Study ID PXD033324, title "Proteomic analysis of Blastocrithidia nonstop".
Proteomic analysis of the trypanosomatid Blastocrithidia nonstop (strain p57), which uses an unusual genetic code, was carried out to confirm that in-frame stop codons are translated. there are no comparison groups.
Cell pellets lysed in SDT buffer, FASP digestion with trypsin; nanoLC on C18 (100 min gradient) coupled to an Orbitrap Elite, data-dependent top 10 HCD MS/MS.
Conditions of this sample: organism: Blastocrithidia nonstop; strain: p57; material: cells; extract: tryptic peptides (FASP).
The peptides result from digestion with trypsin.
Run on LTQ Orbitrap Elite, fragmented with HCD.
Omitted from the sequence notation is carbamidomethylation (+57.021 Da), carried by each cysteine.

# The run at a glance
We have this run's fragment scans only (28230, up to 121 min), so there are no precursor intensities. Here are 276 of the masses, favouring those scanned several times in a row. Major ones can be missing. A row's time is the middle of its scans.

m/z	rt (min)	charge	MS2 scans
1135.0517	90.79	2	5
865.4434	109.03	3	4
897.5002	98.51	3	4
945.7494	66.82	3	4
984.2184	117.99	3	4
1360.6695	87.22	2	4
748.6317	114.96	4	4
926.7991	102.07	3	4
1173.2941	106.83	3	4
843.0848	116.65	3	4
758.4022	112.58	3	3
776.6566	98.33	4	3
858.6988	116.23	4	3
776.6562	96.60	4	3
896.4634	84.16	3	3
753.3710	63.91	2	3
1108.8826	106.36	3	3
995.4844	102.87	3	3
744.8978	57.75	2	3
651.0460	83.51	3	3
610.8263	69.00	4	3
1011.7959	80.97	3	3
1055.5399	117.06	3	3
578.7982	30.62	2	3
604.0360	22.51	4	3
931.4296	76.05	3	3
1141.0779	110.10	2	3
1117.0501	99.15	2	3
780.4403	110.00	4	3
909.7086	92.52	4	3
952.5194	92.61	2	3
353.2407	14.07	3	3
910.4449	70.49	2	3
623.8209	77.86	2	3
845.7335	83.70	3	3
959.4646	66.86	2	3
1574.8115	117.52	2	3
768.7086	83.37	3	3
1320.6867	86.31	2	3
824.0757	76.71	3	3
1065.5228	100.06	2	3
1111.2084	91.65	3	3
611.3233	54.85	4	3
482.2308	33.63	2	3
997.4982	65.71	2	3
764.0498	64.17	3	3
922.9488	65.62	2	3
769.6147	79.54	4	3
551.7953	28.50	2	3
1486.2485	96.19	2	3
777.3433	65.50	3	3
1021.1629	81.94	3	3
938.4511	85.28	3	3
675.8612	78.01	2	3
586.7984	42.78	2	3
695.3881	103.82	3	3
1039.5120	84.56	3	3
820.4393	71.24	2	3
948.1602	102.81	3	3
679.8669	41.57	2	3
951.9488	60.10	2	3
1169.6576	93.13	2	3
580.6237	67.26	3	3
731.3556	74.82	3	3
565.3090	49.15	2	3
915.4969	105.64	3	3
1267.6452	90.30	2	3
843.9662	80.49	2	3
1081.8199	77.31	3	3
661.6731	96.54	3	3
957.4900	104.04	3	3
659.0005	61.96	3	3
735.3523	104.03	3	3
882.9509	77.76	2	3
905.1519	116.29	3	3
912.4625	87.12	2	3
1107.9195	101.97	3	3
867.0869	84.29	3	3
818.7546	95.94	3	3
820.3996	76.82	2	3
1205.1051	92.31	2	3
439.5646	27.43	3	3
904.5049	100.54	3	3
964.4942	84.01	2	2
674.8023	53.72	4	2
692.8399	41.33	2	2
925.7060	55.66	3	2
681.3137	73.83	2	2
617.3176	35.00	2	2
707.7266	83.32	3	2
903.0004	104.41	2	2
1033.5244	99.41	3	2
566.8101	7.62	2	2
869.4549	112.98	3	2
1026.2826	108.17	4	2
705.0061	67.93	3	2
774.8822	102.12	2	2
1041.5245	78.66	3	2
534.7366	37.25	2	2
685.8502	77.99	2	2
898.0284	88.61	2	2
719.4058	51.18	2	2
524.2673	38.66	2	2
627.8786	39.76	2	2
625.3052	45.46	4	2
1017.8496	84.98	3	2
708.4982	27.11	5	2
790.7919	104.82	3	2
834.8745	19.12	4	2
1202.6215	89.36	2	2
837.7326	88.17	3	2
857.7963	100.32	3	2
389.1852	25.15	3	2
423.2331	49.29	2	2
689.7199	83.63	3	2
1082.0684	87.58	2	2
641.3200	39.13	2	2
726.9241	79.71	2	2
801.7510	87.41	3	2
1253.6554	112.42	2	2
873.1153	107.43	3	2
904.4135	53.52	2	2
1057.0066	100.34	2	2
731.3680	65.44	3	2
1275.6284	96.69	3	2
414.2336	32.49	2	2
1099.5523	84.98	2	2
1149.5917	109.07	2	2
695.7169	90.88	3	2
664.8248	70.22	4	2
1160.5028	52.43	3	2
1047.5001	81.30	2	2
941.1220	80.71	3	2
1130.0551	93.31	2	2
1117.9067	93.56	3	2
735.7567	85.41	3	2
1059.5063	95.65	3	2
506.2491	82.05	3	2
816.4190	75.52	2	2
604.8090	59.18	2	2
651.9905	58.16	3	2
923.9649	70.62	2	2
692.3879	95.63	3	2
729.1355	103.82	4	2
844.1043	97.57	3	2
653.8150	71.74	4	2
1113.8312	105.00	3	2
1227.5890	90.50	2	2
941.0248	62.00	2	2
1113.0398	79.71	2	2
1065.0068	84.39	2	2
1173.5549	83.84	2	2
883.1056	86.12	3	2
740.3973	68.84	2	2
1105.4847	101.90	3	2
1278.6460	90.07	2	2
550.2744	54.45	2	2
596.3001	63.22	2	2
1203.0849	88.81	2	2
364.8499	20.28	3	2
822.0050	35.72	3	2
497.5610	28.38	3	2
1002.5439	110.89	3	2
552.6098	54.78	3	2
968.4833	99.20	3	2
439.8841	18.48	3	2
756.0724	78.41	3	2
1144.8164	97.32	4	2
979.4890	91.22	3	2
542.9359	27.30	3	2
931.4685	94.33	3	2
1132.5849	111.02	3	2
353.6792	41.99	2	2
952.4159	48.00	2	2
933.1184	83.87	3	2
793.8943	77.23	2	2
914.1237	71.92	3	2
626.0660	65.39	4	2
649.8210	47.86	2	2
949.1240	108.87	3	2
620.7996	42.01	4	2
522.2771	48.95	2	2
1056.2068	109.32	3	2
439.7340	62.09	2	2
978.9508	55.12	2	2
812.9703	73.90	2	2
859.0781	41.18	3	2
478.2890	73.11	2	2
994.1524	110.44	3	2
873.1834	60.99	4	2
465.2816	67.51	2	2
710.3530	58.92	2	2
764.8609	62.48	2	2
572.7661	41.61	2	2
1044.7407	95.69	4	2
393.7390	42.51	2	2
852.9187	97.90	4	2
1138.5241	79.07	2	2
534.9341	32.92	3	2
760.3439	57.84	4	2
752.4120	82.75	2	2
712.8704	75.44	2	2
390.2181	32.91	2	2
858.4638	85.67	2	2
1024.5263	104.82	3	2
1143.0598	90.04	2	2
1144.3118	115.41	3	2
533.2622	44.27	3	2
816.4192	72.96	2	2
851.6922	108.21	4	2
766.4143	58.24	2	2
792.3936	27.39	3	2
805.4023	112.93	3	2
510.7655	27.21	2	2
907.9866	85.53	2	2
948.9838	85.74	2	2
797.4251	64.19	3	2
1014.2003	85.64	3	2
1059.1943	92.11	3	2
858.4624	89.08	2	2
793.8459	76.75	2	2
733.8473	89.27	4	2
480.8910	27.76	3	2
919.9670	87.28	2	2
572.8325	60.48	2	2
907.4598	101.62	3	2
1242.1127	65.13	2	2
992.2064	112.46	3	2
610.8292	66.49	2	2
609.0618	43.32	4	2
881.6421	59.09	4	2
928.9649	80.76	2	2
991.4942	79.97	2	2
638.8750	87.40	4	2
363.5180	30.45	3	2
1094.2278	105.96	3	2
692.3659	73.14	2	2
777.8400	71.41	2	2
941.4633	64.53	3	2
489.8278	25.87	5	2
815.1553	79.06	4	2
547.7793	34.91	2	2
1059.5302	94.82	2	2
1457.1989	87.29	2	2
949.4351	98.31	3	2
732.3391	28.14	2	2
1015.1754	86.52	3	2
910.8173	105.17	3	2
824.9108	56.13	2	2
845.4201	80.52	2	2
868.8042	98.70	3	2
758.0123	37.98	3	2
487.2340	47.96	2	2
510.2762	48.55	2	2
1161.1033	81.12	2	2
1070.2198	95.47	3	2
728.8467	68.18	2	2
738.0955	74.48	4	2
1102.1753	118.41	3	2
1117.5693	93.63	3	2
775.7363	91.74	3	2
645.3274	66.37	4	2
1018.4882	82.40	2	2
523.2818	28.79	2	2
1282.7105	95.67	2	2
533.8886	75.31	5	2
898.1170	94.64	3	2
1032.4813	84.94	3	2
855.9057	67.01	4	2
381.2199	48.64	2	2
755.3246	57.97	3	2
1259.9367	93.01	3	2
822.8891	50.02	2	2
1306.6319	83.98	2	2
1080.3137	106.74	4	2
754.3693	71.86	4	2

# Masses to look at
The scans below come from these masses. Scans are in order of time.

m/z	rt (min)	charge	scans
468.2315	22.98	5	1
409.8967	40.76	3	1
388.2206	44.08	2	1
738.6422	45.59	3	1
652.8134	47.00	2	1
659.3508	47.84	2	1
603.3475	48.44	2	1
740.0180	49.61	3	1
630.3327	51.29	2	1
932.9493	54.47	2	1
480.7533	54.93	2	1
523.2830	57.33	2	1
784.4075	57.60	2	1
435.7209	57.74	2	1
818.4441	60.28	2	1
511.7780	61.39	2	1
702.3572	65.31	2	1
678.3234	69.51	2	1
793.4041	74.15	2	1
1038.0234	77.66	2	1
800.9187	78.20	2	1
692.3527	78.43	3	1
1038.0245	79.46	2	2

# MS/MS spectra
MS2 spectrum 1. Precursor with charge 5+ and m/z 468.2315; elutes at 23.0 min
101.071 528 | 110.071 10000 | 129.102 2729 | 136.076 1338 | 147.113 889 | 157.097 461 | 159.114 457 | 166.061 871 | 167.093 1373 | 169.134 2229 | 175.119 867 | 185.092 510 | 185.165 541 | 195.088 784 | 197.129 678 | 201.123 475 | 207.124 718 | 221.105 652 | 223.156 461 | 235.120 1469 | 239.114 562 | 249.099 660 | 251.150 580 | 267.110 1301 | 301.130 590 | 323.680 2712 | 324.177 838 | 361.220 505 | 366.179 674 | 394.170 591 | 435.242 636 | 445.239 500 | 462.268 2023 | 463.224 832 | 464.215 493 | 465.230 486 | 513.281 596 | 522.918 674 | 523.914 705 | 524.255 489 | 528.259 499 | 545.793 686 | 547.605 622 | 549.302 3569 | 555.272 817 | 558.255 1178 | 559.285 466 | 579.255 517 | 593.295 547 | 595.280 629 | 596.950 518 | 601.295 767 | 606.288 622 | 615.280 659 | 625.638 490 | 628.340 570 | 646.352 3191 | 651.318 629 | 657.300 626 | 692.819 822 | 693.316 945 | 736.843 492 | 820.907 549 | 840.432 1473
Hits: {"PVEHPHGGGNHQHIGHPSTVSR": 0.99}
Fragment matches: 110.071 immonium H, 549.302 y5+, 646.352 y6+, 323.680 y6++, 169.134 a2+, 462.268 y4+, 840.432 y8+, 235.120 int. HP, 167.093 int. HG-CO, 267.110 int. EH, 693.316 b13++ iso1, 175.119 y1+, 463.224 b4+, 692.819 b13++, 195.088 int. HG, 207.124 int. HP-CO, 545.793 y10++, 197.129 b2+, 366.179 int. VEH, 249.099 int. EH-H2O, 615.280 b12-H2O++, 547.605 y16+++, 251.150 int. HI, 628.340 y6-H2O+, 239.114 int. EH-CO, 820.907 y16++, 593.295 y17+++, 101.071 immonium Q, 596.950 b17+++, 185.092 int. PS, 361.220 y3+, 445.239 y4-NH3+, 625.638 y18+++, 201.123 int. TV, 223.156 int. HI-CO, 157.097 int. PS-CO

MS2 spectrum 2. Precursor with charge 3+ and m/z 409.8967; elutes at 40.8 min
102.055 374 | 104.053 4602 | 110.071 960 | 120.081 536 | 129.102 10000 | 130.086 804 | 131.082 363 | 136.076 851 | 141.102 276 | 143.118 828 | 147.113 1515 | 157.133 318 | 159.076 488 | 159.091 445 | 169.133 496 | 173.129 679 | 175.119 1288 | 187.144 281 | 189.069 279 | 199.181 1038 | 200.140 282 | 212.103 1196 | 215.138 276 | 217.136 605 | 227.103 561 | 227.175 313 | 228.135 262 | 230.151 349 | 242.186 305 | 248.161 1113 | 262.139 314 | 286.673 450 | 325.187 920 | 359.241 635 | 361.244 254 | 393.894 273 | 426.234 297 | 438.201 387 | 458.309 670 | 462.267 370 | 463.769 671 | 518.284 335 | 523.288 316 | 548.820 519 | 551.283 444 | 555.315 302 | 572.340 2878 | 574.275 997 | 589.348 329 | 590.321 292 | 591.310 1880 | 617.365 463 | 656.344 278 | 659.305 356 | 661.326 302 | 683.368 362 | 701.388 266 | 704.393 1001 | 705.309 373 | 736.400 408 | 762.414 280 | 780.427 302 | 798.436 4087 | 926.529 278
Hits: {"MGLKPEPNITK": 0.99}
Fragment matches: 129.102 y1-H2O+, 104.053 immonium M, 798.436 y7+, 572.340 y5+, 147.113 y1+, 248.161 y2+, 325.187 int. PNI, 130.086 y1-NH3+, 463.769 y8++, 548.820 y10++, 286.673 y5++, 551.283 int. PEPNI, 438.201 int. PEPN, 102.055 immonium E, 683.368 y6-H2O+, 230.151 y2-H2O+, 555.315 y5-NH3+, 780.427 y7-H2O+, 426.234 int. PNIT, 189.069 b2+, 656.344 b6+, 926.529 y8+, 701.388 y6+, 361.244 y3+

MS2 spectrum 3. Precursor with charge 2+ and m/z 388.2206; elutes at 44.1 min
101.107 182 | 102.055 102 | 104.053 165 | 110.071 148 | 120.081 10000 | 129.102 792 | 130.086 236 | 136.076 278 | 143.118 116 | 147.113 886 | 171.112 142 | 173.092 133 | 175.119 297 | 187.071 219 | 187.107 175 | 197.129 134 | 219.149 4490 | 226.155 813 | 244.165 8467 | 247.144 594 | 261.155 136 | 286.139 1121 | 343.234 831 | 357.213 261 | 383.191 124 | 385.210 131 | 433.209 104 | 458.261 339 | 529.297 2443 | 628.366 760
Hits: {"FVADVPK": 0.98}
Fragment matches: 120.081 immonium F, 244.165 y2+, 219.149 a2+, 529.297 y5+, 286.139 int. VAD, 147.113 y1+, 343.234 y3+, 226.155 y2-H2O+, 129.102 y1-H2O+, 628.366 y6+, 247.144 b2+, 458.261 y4+, 130.086 y1-NH3+, 187.071 int. AD, 101.107 immonium K, 171.112 int. VA, 197.129 int. VP, 385.210 int. VADV, 383.191 int. ADVP, 143.118 int. VA-CO, 433.209 b4+

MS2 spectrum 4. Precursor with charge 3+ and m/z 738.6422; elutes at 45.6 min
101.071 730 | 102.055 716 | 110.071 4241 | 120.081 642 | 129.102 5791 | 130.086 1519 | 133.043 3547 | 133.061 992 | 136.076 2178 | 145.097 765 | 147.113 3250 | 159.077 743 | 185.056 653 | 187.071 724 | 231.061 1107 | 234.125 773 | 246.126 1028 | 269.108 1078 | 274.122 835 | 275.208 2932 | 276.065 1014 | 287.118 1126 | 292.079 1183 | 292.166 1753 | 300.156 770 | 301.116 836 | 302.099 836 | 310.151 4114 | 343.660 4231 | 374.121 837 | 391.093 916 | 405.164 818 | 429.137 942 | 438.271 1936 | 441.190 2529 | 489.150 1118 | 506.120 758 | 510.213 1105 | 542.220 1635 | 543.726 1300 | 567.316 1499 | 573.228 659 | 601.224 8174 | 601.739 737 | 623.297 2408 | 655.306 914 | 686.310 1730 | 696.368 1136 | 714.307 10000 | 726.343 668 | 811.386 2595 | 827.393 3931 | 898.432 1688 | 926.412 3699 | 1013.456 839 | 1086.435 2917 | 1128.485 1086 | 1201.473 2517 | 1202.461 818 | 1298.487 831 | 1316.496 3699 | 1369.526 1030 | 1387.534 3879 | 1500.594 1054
Hits: {"TAHMCILADDCDDEEYKK": 0.99}
Fragment matches: 714.307 b6+, 601.224 b5+, 129.102 y1-H2O+, 110.071 immonium H, 310.151 b3+, 827.393 b7+, 1387.534 y11+, 926.412 y7+, 1316.496 y10+, 133.043 immonium C(cam), 147.113 y1+, 275.208 y2+, 1086.435 y8+, 811.386 y6+, 441.190 b4+, 1201.473 y9+, 136.076 immonium Y, 438.271 y3+, 292.166 int. YK, 686.310 a6+, 898.432 b8+, 542.220 int. HMCI, 130.086 y1-NH3+, 567.316 y4+, 543.726 y8++, 292.079 int. MC, 489.150 int. DDEE, 231.061 int. DD, 1128.485 b10+, 269.108 int. HM, 1369.526 y11-H2O+, 246.126 int. CI-CO, 276.065 int. DC, 429.137 int. HMC, 391.093 int. DDC, 1013.456 b9+, 374.121 int. DEE, 301.116 b5++, 302.099 int. ADD, 274.122 int. CI, 1298.487 y10-H2O+, 405.164 int. MCI, 300.156 int. LAD, 145.097 a2+, 506.120 int. DDCD, 159.077 int. AD-CO, 187.071 int. AD, 102.055 immonium E, 573.228 a5+

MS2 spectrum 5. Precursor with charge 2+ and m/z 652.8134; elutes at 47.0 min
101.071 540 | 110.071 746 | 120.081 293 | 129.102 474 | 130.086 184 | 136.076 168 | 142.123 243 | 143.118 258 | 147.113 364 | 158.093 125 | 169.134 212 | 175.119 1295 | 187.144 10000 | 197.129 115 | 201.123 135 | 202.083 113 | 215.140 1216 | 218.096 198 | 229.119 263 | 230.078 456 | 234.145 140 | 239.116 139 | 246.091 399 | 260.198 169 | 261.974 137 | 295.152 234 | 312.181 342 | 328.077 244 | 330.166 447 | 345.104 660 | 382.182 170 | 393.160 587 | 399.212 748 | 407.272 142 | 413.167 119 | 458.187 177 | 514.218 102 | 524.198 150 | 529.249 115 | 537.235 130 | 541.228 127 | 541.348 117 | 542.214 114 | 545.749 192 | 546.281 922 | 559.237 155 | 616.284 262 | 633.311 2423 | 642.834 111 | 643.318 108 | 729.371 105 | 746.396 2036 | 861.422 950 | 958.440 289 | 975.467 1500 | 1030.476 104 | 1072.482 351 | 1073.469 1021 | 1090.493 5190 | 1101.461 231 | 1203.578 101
Hits: {"TIDNDLSFSHR": 0.99}
Fragment matches: 187.144 a2+, 1090.493 y9+, 633.311 y5+, 746.396 y6+, 975.467 y8+, 175.119 y1+, 215.140 b2+, 1073.469 y9-NH3+, 861.422 y7+, 546.281 y4+, 399.212 y3+, 110.071 immonium H, 345.104 int. DND, 230.078 int. DN, 330.166 b3+, 1072.482 y9-H2O+, 312.181 y2+, 120.081 immonium F, 958.440 y8-NH3+, 229.119 int. ID, 616.284 y5-NH3+, 295.152 y2-NH3+, 545.749 y9++, 458.187 int. IDND, 382.182 y3-NH3+, 559.237 b5+, 201.123 int. LS, 537.235 y9-NH3++, 541.228 b5-H2O+, 158.093 y1-NH3+, 197.129 b2-H2O+, 529.249 y4-NH3+, 542.214 b5-NH3+, 202.083 int. DN-CO, 729.371 y6-NH3+, 1203.578 y10+

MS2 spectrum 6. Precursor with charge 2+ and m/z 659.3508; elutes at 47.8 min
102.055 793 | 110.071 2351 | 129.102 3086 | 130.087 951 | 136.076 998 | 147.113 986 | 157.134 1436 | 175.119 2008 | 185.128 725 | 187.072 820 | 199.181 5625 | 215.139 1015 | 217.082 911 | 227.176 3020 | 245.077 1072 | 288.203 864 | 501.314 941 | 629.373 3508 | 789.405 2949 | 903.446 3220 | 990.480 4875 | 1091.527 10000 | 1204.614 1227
Hits: {"ILTSNCGANVIR": 0.99}
Fragment matches: 1091.527 y10+, 199.181 a2+, 990.480 y9+, 629.373 y6+, 903.446 y8+, 227.176 b2+, 789.405 y7+, 175.119 y1+, 1204.614 y11+, 215.139 int. LT, 501.314 y4+, 288.203 y2+

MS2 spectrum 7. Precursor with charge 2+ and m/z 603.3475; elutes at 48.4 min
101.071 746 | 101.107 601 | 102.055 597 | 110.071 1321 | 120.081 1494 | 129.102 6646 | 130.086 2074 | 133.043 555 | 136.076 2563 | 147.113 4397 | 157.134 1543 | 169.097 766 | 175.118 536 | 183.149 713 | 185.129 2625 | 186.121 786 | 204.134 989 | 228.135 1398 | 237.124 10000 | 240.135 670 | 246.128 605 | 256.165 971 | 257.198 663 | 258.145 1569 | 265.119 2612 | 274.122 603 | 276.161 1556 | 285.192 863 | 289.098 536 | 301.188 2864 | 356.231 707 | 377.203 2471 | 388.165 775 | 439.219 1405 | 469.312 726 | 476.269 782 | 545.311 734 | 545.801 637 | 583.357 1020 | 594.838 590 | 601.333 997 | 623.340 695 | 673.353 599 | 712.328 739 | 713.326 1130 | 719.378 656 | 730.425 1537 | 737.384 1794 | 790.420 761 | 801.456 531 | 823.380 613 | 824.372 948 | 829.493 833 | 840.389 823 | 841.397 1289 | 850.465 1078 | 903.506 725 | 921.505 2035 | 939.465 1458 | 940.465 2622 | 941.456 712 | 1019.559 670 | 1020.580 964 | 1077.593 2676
Hits: {"KGVAINFVTEK": 0.99}
Fragment matches: 129.102 y1-H2O+, 147.113 y1+, 1077.593 y10+, 377.203 y3+, 130.086 y1-NH3+, 921.505 y8+, 737.384 y6+, 258.145 y2-H2O+, 730.425 b7+, 120.081 immonium F, 228.135 int. GVA, 850.465 y7+, 583.357 b6+, 1020.580 y9+, 285.192 b3+, 829.493 b8+, 186.121 b2+, 476.269 y4+, 169.097 b2-NH3+, 469.312 b5+, 356.231 b4+, 623.340 y5+, 257.198 a3+, 719.378 y6-H2O+, 101.107 a1+, 102.055 immonium E, 594.838 prec-NH3++

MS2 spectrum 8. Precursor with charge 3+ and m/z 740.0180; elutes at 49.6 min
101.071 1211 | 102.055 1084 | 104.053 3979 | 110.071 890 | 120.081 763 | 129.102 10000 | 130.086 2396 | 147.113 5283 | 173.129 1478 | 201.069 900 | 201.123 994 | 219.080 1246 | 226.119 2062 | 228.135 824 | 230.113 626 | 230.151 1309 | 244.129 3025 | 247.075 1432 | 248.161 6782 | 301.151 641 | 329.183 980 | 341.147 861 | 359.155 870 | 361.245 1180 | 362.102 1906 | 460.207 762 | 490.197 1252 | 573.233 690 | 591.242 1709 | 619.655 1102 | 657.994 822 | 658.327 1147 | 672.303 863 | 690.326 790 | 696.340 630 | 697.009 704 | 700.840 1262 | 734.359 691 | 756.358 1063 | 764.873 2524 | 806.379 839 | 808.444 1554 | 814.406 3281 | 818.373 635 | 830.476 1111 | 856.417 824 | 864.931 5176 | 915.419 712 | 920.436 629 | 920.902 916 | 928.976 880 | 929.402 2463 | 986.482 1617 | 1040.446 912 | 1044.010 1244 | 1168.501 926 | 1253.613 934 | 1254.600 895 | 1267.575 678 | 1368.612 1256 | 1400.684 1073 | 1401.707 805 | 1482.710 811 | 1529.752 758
Hits: {"MDDKTVQFSQDRYNEITK": 0.99}
Fragment matches: 129.102 y1-H2O+, 248.161 y2+, 147.113 y1+, 864.931 y14++, 104.053 immonium M, 814.406 y13++, 244.129 int. DK, 764.873 y12++, 929.402 b15++, 130.086 y1-NH3+, 362.102 b3+, 591.242 b5+, 173.129 int. TV-CO, 247.075 b2+, 230.151 y2-H2O+, 700.840 y11++, 490.197 b4+, 219.080 a2+, 1044.010 y17++, 101.071 immonium Q, 361.245 y3+, 658.327 y16+++ iso1, 619.655 y15+++, 102.055 immonium E, 1400.684 y11+, 756.358 y12-NH3++, 201.123 int. TV, 329.183 int. TVQ, 1253.613 y10+, 920.902 b15-NH3++, 928.976 y15++, 359.155 int. DDK, 672.303 b6-H2O+, 228.135 int. VQ, 856.417 y14-NH3++, 657.994 y16+++, 120.081 immonium F, 460.207 int. DDKT, 573.233 b5-H2O+, 818.373 b7+, 696.340 y17+++

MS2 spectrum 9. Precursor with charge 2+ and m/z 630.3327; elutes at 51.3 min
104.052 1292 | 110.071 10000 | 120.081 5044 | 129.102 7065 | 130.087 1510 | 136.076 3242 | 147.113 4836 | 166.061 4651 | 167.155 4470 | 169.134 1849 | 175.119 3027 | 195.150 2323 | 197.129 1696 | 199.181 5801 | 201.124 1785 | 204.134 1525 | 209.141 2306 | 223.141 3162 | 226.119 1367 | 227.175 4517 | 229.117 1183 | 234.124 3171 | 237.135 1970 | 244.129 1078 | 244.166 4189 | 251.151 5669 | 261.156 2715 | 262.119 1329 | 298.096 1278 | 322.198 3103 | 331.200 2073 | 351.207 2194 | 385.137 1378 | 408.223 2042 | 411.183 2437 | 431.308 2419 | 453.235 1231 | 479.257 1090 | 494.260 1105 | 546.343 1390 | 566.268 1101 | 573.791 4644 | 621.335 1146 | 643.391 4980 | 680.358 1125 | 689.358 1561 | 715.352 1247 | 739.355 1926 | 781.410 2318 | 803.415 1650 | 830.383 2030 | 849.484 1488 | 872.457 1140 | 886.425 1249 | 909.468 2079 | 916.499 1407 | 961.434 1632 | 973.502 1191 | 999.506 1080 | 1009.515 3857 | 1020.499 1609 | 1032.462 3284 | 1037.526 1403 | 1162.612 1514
Hits: {"IHCLNTLFNK": 0.99}
Fragment matches: 110.071 immonium H, 129.102 y1-H2O+, 251.151 b2+, 120.081 immonium F, 147.113 y1+, 573.791 y9++, 1009.515 y8+, 261.156 y2+, 411.183 b3+, 408.223 y3+, 739.355 b6+, 130.087 y1-NH3+, 849.484 y7+, 999.506 b8+, 244.129 y2-NH3+

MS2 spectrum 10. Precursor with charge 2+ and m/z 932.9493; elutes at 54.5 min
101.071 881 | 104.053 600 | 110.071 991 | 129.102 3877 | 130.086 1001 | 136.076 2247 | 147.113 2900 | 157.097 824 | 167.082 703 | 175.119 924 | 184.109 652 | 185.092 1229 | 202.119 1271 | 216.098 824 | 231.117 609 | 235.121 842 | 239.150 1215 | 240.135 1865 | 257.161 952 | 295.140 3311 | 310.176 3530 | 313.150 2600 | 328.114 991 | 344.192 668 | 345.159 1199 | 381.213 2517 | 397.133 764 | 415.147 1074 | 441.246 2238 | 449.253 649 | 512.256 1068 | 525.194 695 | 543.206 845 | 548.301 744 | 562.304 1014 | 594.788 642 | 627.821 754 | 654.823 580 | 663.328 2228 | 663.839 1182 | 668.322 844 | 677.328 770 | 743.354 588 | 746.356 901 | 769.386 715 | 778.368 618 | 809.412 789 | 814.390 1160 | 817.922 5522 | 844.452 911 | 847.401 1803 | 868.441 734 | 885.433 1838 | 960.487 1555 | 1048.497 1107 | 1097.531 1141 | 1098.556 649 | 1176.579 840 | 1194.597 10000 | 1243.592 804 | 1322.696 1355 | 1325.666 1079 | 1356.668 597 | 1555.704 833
Hits: {"DDPSQKPHLTSFMAYK": 0.99}
Fragment matches: 1194.597 y10+, 817.922 y14++, 129.102 y1-H2O+, 310.176 y2+, 295.140 int. PSQ-H2O, 147.113 y1+, 313.150 int. PSQ, 381.213 y3+, 136.076 immonium Y, 441.246 int. PSQK, 847.401 y7+, 960.487 y8+, 1322.696 y11+, 185.092 int. PS, 415.147 b4+, 512.256 y4+, 130.086 y1-NH3+, 328.114 b3+, 110.071 immonium H, 257.161 int. QK, 746.356 y6+, 101.071 immonium Q, 543.206 b5+, 668.322 b12-H2O++, 235.121 int. PH, 1176.579 y10-H2O+, 1555.704 b14+, 157.097 int. PS-CO, 216.098 int. SQ, 809.412 y14-NH3++, 677.328 b12++, 397.133 b4-H2O+, 769.386 y13++, 167.082 int. PS-H2O, 525.194 b5-H2O+, 344.192 int. SQK, 449.253 int. PHLT, 594.788 b11-H2O++, 778.368 b14++, 104.053 immonium M

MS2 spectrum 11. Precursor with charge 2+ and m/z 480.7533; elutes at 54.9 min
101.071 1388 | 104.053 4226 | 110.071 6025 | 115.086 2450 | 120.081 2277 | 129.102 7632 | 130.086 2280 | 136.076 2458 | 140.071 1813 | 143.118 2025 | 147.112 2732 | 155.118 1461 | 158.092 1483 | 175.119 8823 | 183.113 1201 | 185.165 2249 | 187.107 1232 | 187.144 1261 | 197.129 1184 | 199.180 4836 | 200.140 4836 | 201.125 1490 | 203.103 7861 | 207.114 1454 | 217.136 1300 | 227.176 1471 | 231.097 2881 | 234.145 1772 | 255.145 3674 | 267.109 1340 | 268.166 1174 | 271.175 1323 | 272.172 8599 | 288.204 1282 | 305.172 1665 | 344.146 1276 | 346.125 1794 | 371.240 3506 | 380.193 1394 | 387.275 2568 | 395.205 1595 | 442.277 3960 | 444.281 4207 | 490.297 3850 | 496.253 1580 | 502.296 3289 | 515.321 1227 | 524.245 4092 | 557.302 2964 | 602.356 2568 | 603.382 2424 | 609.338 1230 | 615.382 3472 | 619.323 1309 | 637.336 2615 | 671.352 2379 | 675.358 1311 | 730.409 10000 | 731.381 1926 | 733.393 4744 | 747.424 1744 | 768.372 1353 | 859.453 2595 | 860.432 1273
Hits: {"TEDLDVLR": 0.98}
Fragment matches: 730.409 y6+, 175.119 y1+, 203.103 a2+, 615.382 y5+, 502.296 y4+, 231.097 b2+, 859.453 y7+, 387.275 y3+, 346.125 b3+, 158.092 y1-NH3+, 768.372 b7-H2O+, 271.175 y2-NH3+, 288.204 y2+, 344.146 int. DLD

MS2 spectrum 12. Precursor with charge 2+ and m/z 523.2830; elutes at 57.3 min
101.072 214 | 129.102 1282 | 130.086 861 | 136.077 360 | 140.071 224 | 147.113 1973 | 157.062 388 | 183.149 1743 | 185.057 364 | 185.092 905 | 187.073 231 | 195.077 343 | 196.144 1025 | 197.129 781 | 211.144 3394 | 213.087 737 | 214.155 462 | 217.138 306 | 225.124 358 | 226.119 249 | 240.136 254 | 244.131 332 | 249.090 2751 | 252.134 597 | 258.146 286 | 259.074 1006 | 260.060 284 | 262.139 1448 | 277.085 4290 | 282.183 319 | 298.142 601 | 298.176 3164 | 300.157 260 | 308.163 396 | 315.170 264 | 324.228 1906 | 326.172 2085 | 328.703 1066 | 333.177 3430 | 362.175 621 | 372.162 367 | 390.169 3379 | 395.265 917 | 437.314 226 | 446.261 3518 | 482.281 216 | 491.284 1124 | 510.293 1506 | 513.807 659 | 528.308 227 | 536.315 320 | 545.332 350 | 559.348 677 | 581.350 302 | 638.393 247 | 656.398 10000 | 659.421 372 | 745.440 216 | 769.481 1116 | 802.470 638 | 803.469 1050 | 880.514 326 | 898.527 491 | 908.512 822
Hits: {"M(+15.99)EIPIIADK": 0.99}
Fragment matches: 656.398 y6+, 277.085 b2+, 446.261 y4+, 333.177 y3+, 211.144 int. IP, 390.169 b3+, 249.090 a2+, 326.172 b3-CH4SO+, 147.113 y1+, 324.228 int. IPI, 183.149 int. IP-CO, 510.293 int. PIIAD, 262.139 y2+, 129.102 y1-H2O+, 491.284 prec-CH4SO++, 769.481 y7+, 328.703 y6++, 259.074 b2-H2O+, 395.265 int. PIIA, 130.086 y1-NH3+, 213.087 b2-CH4SO+, 559.348 y5+, 362.175 a3+, 898.527 y8+, 372.162 b3-H2O+, 244.131 y2-H2O+, 880.514 y8-H2O+, 315.170 y3-H2O+, 300.157 int. IAD, 638.393 y6-H2O+, 187.073 int. AD, 437.314 int. IPII

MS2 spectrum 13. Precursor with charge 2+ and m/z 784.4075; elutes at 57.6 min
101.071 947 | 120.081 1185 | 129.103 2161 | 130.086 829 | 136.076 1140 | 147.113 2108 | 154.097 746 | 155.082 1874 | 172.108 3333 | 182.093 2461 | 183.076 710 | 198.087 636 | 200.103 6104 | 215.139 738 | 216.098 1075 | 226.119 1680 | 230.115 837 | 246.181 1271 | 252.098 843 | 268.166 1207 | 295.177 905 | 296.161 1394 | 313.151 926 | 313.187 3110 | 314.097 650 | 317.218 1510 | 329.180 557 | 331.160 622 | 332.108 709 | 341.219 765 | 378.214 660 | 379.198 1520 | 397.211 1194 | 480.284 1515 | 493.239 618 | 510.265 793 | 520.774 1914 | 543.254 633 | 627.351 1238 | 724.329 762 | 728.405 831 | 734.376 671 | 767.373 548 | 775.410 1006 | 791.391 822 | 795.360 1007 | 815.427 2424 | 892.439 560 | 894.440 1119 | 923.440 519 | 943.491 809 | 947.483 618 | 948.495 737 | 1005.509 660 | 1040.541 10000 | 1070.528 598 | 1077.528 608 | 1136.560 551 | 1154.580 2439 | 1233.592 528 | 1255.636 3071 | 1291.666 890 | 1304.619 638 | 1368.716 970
Hits: {"QAITNPQSTFYAVK": 0.99}
Fragment matches: 1040.541 y9+, 200.103 b2+, 172.108 a2+, 313.187 b3+, 1255.636 y11+, 182.093 b2-H2O+, 1154.580 y10+, 815.427 y7+, 129.103 y1-H2O+, 147.113 y1+, 520.774 y9++, 226.119 int. PQ, 480.284 y4+, 317.218 y3+, 296.161 b3-NH3+, 246.181 y2+, 627.351 y5+, 397.211 b4-NH3+, 120.081 immonium F, 136.076 immonium Y, 216.098 int. TN, 775.410 prec-H2O++, 1368.716 y12+, 101.071 a1+, 313.151 int. TNP, 295.177 b3-H2O+, 728.405 y6+, 130.086 y1-NH3+, 943.491 y8+, 510.265 b5-H2O+, 724.329 int. PQSTFY, 215.139 int. IT, 183.076 b2-NH3+, 1304.619 b12-H2O+, 198.087 int. TN-H2O, 1070.528 b10-H2O+, 329.180 int. ITN, 1233.592 b11-H2O+

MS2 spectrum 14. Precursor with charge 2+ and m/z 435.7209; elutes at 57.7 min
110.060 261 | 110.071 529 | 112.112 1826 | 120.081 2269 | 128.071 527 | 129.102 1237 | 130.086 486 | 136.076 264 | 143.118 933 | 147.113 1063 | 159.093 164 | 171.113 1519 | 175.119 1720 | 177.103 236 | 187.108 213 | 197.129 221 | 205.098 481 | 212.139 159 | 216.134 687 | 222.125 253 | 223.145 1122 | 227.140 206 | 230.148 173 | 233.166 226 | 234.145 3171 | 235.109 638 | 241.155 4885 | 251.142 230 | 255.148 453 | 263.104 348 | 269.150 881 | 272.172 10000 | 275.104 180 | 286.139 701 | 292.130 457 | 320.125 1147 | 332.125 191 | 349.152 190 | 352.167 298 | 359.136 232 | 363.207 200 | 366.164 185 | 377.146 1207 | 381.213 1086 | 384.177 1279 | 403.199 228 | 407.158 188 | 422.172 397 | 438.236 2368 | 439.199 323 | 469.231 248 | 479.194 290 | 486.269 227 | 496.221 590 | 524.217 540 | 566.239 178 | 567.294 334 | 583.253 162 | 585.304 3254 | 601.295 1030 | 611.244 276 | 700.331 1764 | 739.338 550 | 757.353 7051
Hits: {"LGDFGFSK": 0.99}
Fragment matches: 757.353 y7+, 585.304 y5+, 234.145 y2+, 438.236 y4+, 120.081 immonium F, 700.331 y6+, 171.113 b2+, 129.102 y1-H2O+, 377.146 int. GDFG, 320.125 int. GDF, 381.213 y3+, 147.113 y1+, 143.118 a2+, 286.139 b3+, 216.134 y2-H2O+, 235.109 int. FS, 739.338 y7-H2O+, 130.086 y1-NH3+, 205.098 int. FG, 292.130 int. GFS, 263.104 int. DF, 567.294 y5-H2O+, 439.199 int. FGFS, 352.167 int. FGF, 177.103 int. FG-CO, 363.207 y3-H2O+

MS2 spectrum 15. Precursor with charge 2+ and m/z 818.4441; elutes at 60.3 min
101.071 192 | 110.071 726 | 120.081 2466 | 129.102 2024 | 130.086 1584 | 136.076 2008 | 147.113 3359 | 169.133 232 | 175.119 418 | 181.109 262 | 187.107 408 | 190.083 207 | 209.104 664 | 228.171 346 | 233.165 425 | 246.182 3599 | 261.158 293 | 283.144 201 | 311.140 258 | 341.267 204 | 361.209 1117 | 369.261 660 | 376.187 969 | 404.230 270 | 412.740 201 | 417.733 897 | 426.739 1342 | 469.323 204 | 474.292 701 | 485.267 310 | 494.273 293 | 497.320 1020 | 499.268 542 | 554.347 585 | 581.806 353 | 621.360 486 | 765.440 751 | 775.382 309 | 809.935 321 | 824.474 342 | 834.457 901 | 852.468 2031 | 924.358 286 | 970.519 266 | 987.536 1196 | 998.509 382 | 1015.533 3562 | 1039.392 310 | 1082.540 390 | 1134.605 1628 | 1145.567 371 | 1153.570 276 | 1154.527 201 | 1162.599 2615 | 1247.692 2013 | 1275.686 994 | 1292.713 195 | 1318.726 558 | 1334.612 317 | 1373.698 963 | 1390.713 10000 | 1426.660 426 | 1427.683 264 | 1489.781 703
Hits: {"RLVQGPNSYFLDVK": 0.99}
Fragment matches: 1390.713 b12+, 246.182 y2+, 1015.533 b9+, 147.113 y1+, 1162.599 b10+, 120.081 immonium F, 852.468 b8+, 129.102 y1-H2O+, 1247.692 a11+, 136.076 immonium Y, 1134.605 a10+, 130.086 y1-NH3+, 426.739 b8++, 987.536 a9+, 361.209 y3+, 497.320 b4+, 1275.686 b11+, 376.187 int. FLD, 1373.698 b12-NH3+, 834.457 b8-H2O+, 417.733 b8-H2O++, 765.440 b7+, 1489.781 b13+, 474.292 y4+, 369.261 b3+, 554.347 b5+, 499.268 b9-H2O++, 621.360 y5+, 233.165 int. FL-CO, 998.509 b9-NH3+, 1145.567 b10-NH3+, 581.806 b10++, 228.171 y2-H2O+, 824.474 a8+, 809.935 prec-NH3++, 261.158 int. FL, 311.140 int. YF, 341.267 a3+, 469.323 a4+, 283.144 int. YF-CO, 101.071 immonium Q

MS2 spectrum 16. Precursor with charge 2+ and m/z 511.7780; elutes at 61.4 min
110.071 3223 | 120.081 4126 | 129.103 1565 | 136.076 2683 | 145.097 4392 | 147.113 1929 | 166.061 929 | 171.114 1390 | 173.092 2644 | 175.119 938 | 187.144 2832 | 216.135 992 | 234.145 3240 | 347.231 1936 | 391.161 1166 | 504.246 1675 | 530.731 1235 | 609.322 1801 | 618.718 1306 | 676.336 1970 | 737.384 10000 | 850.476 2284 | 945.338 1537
Hits: {"ATIGADFLSK": 0.99}
Fragment matches: 737.384 y7+, 145.097 a2+, 120.081 immonium F, 234.145 y2+, 173.092 b2+, 850.476 y8+, 676.336 b7+, 347.231 y3+, 147.113 y1+, 609.322 y5+, 129.103 y1-H2O+, 171.114 int. IG, 391.161 int. GADF, 216.135 y2-H2O+

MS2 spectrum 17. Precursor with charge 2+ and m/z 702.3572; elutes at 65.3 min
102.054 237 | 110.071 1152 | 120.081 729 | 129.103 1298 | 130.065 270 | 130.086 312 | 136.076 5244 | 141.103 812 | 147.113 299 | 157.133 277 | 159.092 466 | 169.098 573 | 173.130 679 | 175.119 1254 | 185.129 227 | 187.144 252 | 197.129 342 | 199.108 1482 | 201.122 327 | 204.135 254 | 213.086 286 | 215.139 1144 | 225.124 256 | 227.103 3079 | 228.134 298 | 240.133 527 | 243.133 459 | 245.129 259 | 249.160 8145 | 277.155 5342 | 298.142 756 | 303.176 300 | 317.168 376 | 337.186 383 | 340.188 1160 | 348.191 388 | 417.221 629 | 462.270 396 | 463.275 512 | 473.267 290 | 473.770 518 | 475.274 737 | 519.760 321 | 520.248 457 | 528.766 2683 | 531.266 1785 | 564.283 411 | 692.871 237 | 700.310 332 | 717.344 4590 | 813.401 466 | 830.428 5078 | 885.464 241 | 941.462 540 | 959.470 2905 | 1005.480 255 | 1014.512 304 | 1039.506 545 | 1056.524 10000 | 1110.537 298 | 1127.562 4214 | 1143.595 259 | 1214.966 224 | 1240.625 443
Hits: {"YLAPELWNNQR": 0.50, "YLAPEIWNNQR": 0.50}
Fragment matches (best match): 1056.524 y8+, 249.160 a2+, 277.155 b2+, 136.076 immonium Y, 830.428 y6+, 717.344 y5+, 1127.562 y9+, 227.103 int. PE, 959.470 y7+, 528.766 y8++, 531.266 y4+, 199.108 int. PE-CO, 175.119 y1+, 340.188 int. PEL, 215.139 int. EL-CO, 141.103 int. AP-CO, 298.142 int. APE, 417.221 y3+, 169.098 int. AP, 1039.506 y8-NH3+, 941.462 y7-H2O+, 159.092 immonium W, 813.401 y6-NH3+, 243.133 int. EL, 520.248 y8-NH3++, 564.283 y9++, 348.191 b3+, 519.760 y8-H2O++, 303.176 y2+, 1110.537 y9-NH3+, 157.133 int. LA-CO, 225.124 int. EL-H2O, 102.054 immonium E, 185.129 int. LA

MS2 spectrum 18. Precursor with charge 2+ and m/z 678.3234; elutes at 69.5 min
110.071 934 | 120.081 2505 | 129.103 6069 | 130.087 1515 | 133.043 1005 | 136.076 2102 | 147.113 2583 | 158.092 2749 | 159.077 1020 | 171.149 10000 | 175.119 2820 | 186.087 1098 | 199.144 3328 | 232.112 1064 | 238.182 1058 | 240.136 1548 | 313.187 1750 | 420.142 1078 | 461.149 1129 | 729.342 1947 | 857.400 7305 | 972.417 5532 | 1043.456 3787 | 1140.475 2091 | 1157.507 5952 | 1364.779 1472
Hits: {"VVNADGAEMFFR": 0.99}
Fragment matches: 171.149 a2+, 857.400 y7+, 1157.507 y10+, 972.417 y8+, 1043.456 y9+, 199.144 b2+, 175.119 y1+, 158.092 y1-NH3+, 120.081 immonium F, 1140.475 y10-NH3+, 729.342 y5+, 313.187 b3+, 186.087 int. NA

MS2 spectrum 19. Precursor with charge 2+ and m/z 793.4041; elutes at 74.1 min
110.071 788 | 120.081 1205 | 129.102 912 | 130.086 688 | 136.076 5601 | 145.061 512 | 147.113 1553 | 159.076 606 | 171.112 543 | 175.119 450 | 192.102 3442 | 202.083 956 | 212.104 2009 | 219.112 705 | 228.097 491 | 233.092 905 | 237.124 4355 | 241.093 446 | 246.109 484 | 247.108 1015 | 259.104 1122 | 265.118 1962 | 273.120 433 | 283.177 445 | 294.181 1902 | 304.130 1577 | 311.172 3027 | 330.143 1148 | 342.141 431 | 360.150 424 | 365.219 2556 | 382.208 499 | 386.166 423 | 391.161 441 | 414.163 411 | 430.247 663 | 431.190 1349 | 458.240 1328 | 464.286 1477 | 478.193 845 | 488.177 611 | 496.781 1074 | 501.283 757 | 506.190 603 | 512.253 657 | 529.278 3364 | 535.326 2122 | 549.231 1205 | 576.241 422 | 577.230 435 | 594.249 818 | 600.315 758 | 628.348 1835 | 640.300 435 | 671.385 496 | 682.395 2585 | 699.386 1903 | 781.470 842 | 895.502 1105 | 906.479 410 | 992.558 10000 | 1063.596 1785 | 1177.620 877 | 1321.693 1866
Hits: {"YTGSNAPNVFAVAFK": 0.99}
Fragment matches: 992.558 y9+, 136.076 immonium Y, 237.124 a2+, 529.278 int. PNVFA, 311.172 int. PNV, 682.395 y6+, 365.219 y3+, 535.326 y5+, 212.104 int. PN, 265.118 b2+, 294.181 y2+, 1321.693 y13+, 628.348 int. PNVFAV, 1063.596 y10+, 304.130 b3-H2O+, 147.113 y1+, 464.286 y4+, 458.240 int. PNVF, 120.081 immonium F, 330.143 int. GSNA, 259.104 int. GSN, 895.502 y8+, 496.781 y9++, 247.108 b2-H2O+, 202.083 int. SN, 129.102 y1-H2O+, 781.470 y7+, 594.249 b6+, 219.112 int. FA, 130.086 y1-NH3+, 159.076 int. TG, 506.190 b5-NH3+, 171.112 int. AV, 145.061 int. GS, 382.208 int. APNV, 228.097 int. TGS-H2O, 246.109 int. TGS, 241.093 int. GSN-H2O, 391.161 b4-H2O+, 577.230 b6-NH3+, 273.120 int. SNA, 360.150 int. TGSN, 576.241 b6-H2O+

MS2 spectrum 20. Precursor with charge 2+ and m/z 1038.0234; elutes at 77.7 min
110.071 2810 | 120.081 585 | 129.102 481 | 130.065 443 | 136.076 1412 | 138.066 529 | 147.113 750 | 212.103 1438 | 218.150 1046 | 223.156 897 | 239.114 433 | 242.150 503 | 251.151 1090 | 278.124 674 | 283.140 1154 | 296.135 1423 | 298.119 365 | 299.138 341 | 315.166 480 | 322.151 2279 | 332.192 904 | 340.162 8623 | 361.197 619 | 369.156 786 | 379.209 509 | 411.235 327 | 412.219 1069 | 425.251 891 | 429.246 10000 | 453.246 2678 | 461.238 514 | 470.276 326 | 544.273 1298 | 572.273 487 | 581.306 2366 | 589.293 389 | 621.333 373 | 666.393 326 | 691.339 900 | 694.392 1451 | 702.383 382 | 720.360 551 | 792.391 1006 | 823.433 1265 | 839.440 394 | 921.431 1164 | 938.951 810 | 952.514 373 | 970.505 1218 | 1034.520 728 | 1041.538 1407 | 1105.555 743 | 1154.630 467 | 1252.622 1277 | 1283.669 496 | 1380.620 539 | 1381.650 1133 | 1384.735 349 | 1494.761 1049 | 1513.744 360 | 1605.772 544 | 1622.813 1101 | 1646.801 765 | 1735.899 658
Hits: {"TTHIQLEFAIETFDPNAK": 0.99}
Fragment matches: 429.246 y4+, 340.162 b3+, 110.071 immonium H, 453.246 b4+, 581.306 b5+, 322.151 b3-H2O+, 694.392 b6+, 212.103 int. PN, 1041.538 b9+, 544.273 y5+, 1252.622 y11+, 823.433 b7+, 970.505 b8+, 921.431 y8+, 283.140 int. PNA, 1381.650 y12+, 1622.813 y14+, 251.151 int. HI, 412.219 y4-NH3+, 1494.761 y13+, 218.150 y2+, 792.391 y7+, 332.192 y3+, 691.339 y6+, 223.156 int. HI-CO, 425.251 a4+, 1646.801 b14+, 147.113 y1+, 1105.555 y10+, 1034.520 y9+, 1735.899 y15+, 120.081 immonium F, 1605.772 y14-NH3+, 461.238 int. LEFA, 379.209 int. HIQ, 242.150 int. IQ, 1283.669 b11+, 129.102 y1-H2O+, 315.166 y3-NH3+, 1154.630 b10+, 239.114 int. TH, 411.235 y4-H2O+, 666.393 a6+

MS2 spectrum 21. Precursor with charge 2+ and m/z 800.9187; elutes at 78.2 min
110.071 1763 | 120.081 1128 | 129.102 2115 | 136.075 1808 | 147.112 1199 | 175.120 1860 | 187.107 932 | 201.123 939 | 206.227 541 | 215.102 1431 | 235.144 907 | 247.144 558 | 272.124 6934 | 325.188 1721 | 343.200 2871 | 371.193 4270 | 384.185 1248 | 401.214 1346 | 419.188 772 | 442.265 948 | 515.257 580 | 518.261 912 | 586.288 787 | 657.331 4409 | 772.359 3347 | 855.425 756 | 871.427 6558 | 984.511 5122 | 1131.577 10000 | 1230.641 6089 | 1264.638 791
Hits: {"VDGVVFIVDAANPER": 0.99}
Fragment matches: 1131.577 y10+, 272.124 b3+, 871.427 y8+, 1230.641 y11+, 984.511 y9+, 657.331 y6+, 371.193 b4+, 772.359 y7+, 343.200 a4+, 175.120 y1+, 215.102 b2+, 401.214 y3+, 384.185 y3-NH3+, 120.081 immonium F, 187.107 a2+, 586.288 y5+, 515.257 y4+, 247.144 int. VF

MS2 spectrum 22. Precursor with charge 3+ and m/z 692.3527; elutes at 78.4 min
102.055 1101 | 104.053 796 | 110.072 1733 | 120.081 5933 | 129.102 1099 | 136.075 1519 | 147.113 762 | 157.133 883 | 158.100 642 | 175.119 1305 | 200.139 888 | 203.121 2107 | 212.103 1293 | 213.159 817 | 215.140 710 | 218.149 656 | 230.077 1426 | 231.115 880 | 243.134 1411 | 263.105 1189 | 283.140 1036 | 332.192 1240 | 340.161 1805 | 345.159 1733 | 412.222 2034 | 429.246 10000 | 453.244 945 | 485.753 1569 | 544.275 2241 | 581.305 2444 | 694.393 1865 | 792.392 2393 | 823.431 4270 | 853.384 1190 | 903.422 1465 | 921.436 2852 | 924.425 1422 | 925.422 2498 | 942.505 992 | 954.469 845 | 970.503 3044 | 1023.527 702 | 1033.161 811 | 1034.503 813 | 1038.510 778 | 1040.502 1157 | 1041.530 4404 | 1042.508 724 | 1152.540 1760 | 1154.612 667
Same neutral mass as scan 20, at another charge. The peaks in common include scan 20's y1+, y2+, y3+, y4+, y5+, y7+, y8+ and y9+.
Hits: {"TTHIQLEFAIETFDPNAK": 0.99}
Fragment matches: 429.246 y4+, 120.081 immonium F, 1041.530 b9+, 823.431 b7+, 970.503 b8+, 921.436 y8+, 581.305 b5+, 792.392 y7+, 544.275 y5+, 412.222 b7++, 694.393 b6+, 340.161 b3+, 110.072 immonium H, 485.753 b8++, 903.422 y8-H2O+, 243.134 int. LE, 212.103 int. PN, 332.192 y3+, 102.055 immonium E, 129.102 y1-H2O+, 283.140 int. PNA, 942.505 a8+, 453.244 b4+, 200.139 y2-H2O+, 1034.503 y9+, 147.113 y1+, 215.140 int. LE-CO, 1023.527 b9-H2O+, 1154.612 b10+, 218.149 y2+

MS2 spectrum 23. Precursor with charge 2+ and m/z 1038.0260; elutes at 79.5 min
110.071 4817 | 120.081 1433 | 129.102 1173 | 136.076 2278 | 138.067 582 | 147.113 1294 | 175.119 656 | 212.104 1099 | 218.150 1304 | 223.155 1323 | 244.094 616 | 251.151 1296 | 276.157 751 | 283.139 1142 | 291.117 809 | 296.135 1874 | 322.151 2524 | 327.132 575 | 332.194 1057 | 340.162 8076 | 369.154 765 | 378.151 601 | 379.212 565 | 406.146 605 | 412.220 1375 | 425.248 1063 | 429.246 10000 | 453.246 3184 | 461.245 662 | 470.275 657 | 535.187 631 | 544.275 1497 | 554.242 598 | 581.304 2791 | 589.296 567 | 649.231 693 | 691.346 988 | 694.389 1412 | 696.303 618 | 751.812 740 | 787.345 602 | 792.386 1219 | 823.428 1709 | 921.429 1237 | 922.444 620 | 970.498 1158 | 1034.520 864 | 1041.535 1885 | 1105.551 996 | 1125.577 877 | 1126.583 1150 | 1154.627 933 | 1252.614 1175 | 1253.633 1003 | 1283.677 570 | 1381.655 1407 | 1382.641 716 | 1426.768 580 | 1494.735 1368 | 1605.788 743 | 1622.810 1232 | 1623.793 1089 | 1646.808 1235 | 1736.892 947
The same neutral mass as scan 22, at another charge. Shared peaks include scan 22's y1+, y2+, y3+, y4+, y5+, y7+, y8+ and y9+.
Hits: {"TTHIQLEFAIETFDPNAK": 0.99}
Fragment matches: 429.246 y4+, 340.162 b3+, 110.071 immonium H, 453.246 b4+, 581.304 b5+, 322.151 b3-H2O+, 1041.535 b9+, 823.428 b7+, 544.275 y5+, 120.081 immonium F, 694.389 b6+, 1381.655 y12+, 412.220 y4-NH3+, 1494.735 y13+, 223.155 int. HI-CO, 218.150 y2+, 251.151 int. HI, 147.113 y1+, 921.429 y8+, 1646.808 b14+, 1622.810 y14+, 792.386 y7+, 1252.614 y11+, 129.102 y1-H2O+, 970.498 b8+, 283.139 int. PNA, 212.104 int. PN, 425.248 a4+, 332.194 y3+, 1105.551 y10+, 691.346 y6+, 1154.627 b10+, 1034.520 y9+, 1605.788 y14-NH3+, 327.132 int. DPN, 1283.677 b11+, 379.212 int. HIQ

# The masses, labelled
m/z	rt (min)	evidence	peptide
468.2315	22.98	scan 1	PVEHPHGGGNHQHIGHPSTVSR
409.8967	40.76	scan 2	MGLKPEPNITK
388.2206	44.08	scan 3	FVADVPK
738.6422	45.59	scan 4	TAHMCILADDCDDEEYKK
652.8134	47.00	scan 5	TIDNDLSFSHR
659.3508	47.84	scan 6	ILTSNCGANVIR
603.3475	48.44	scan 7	KGVAINFVTEK
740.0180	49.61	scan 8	MDDKTVQFSQDRYNEITK
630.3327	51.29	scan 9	IHCLNTLFNK
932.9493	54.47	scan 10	DDPSQKPHLTSFMAYK
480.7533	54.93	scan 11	TEDLDVLR
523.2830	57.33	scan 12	M(+15.99)EIPIIADK
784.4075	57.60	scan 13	QAITNPQSTFYAVK
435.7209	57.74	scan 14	LGDFGFSK
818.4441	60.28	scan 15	RLVQGPNSYFLDVK
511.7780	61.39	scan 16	ATIGADFLSK
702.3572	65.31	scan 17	YLAPELWNNQR (I or L uncertain)
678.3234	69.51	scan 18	VVNADGAEMFFR
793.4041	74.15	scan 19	YTGSNAPNVFAVAFK
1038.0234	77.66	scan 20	TTHIQLEFAIETFDPNAK
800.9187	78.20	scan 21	VDGVVFIVDAANPER
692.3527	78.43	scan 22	TTHIQLEFAIETFDPNAK
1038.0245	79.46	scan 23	TTHIQLEFAIETFDPNAK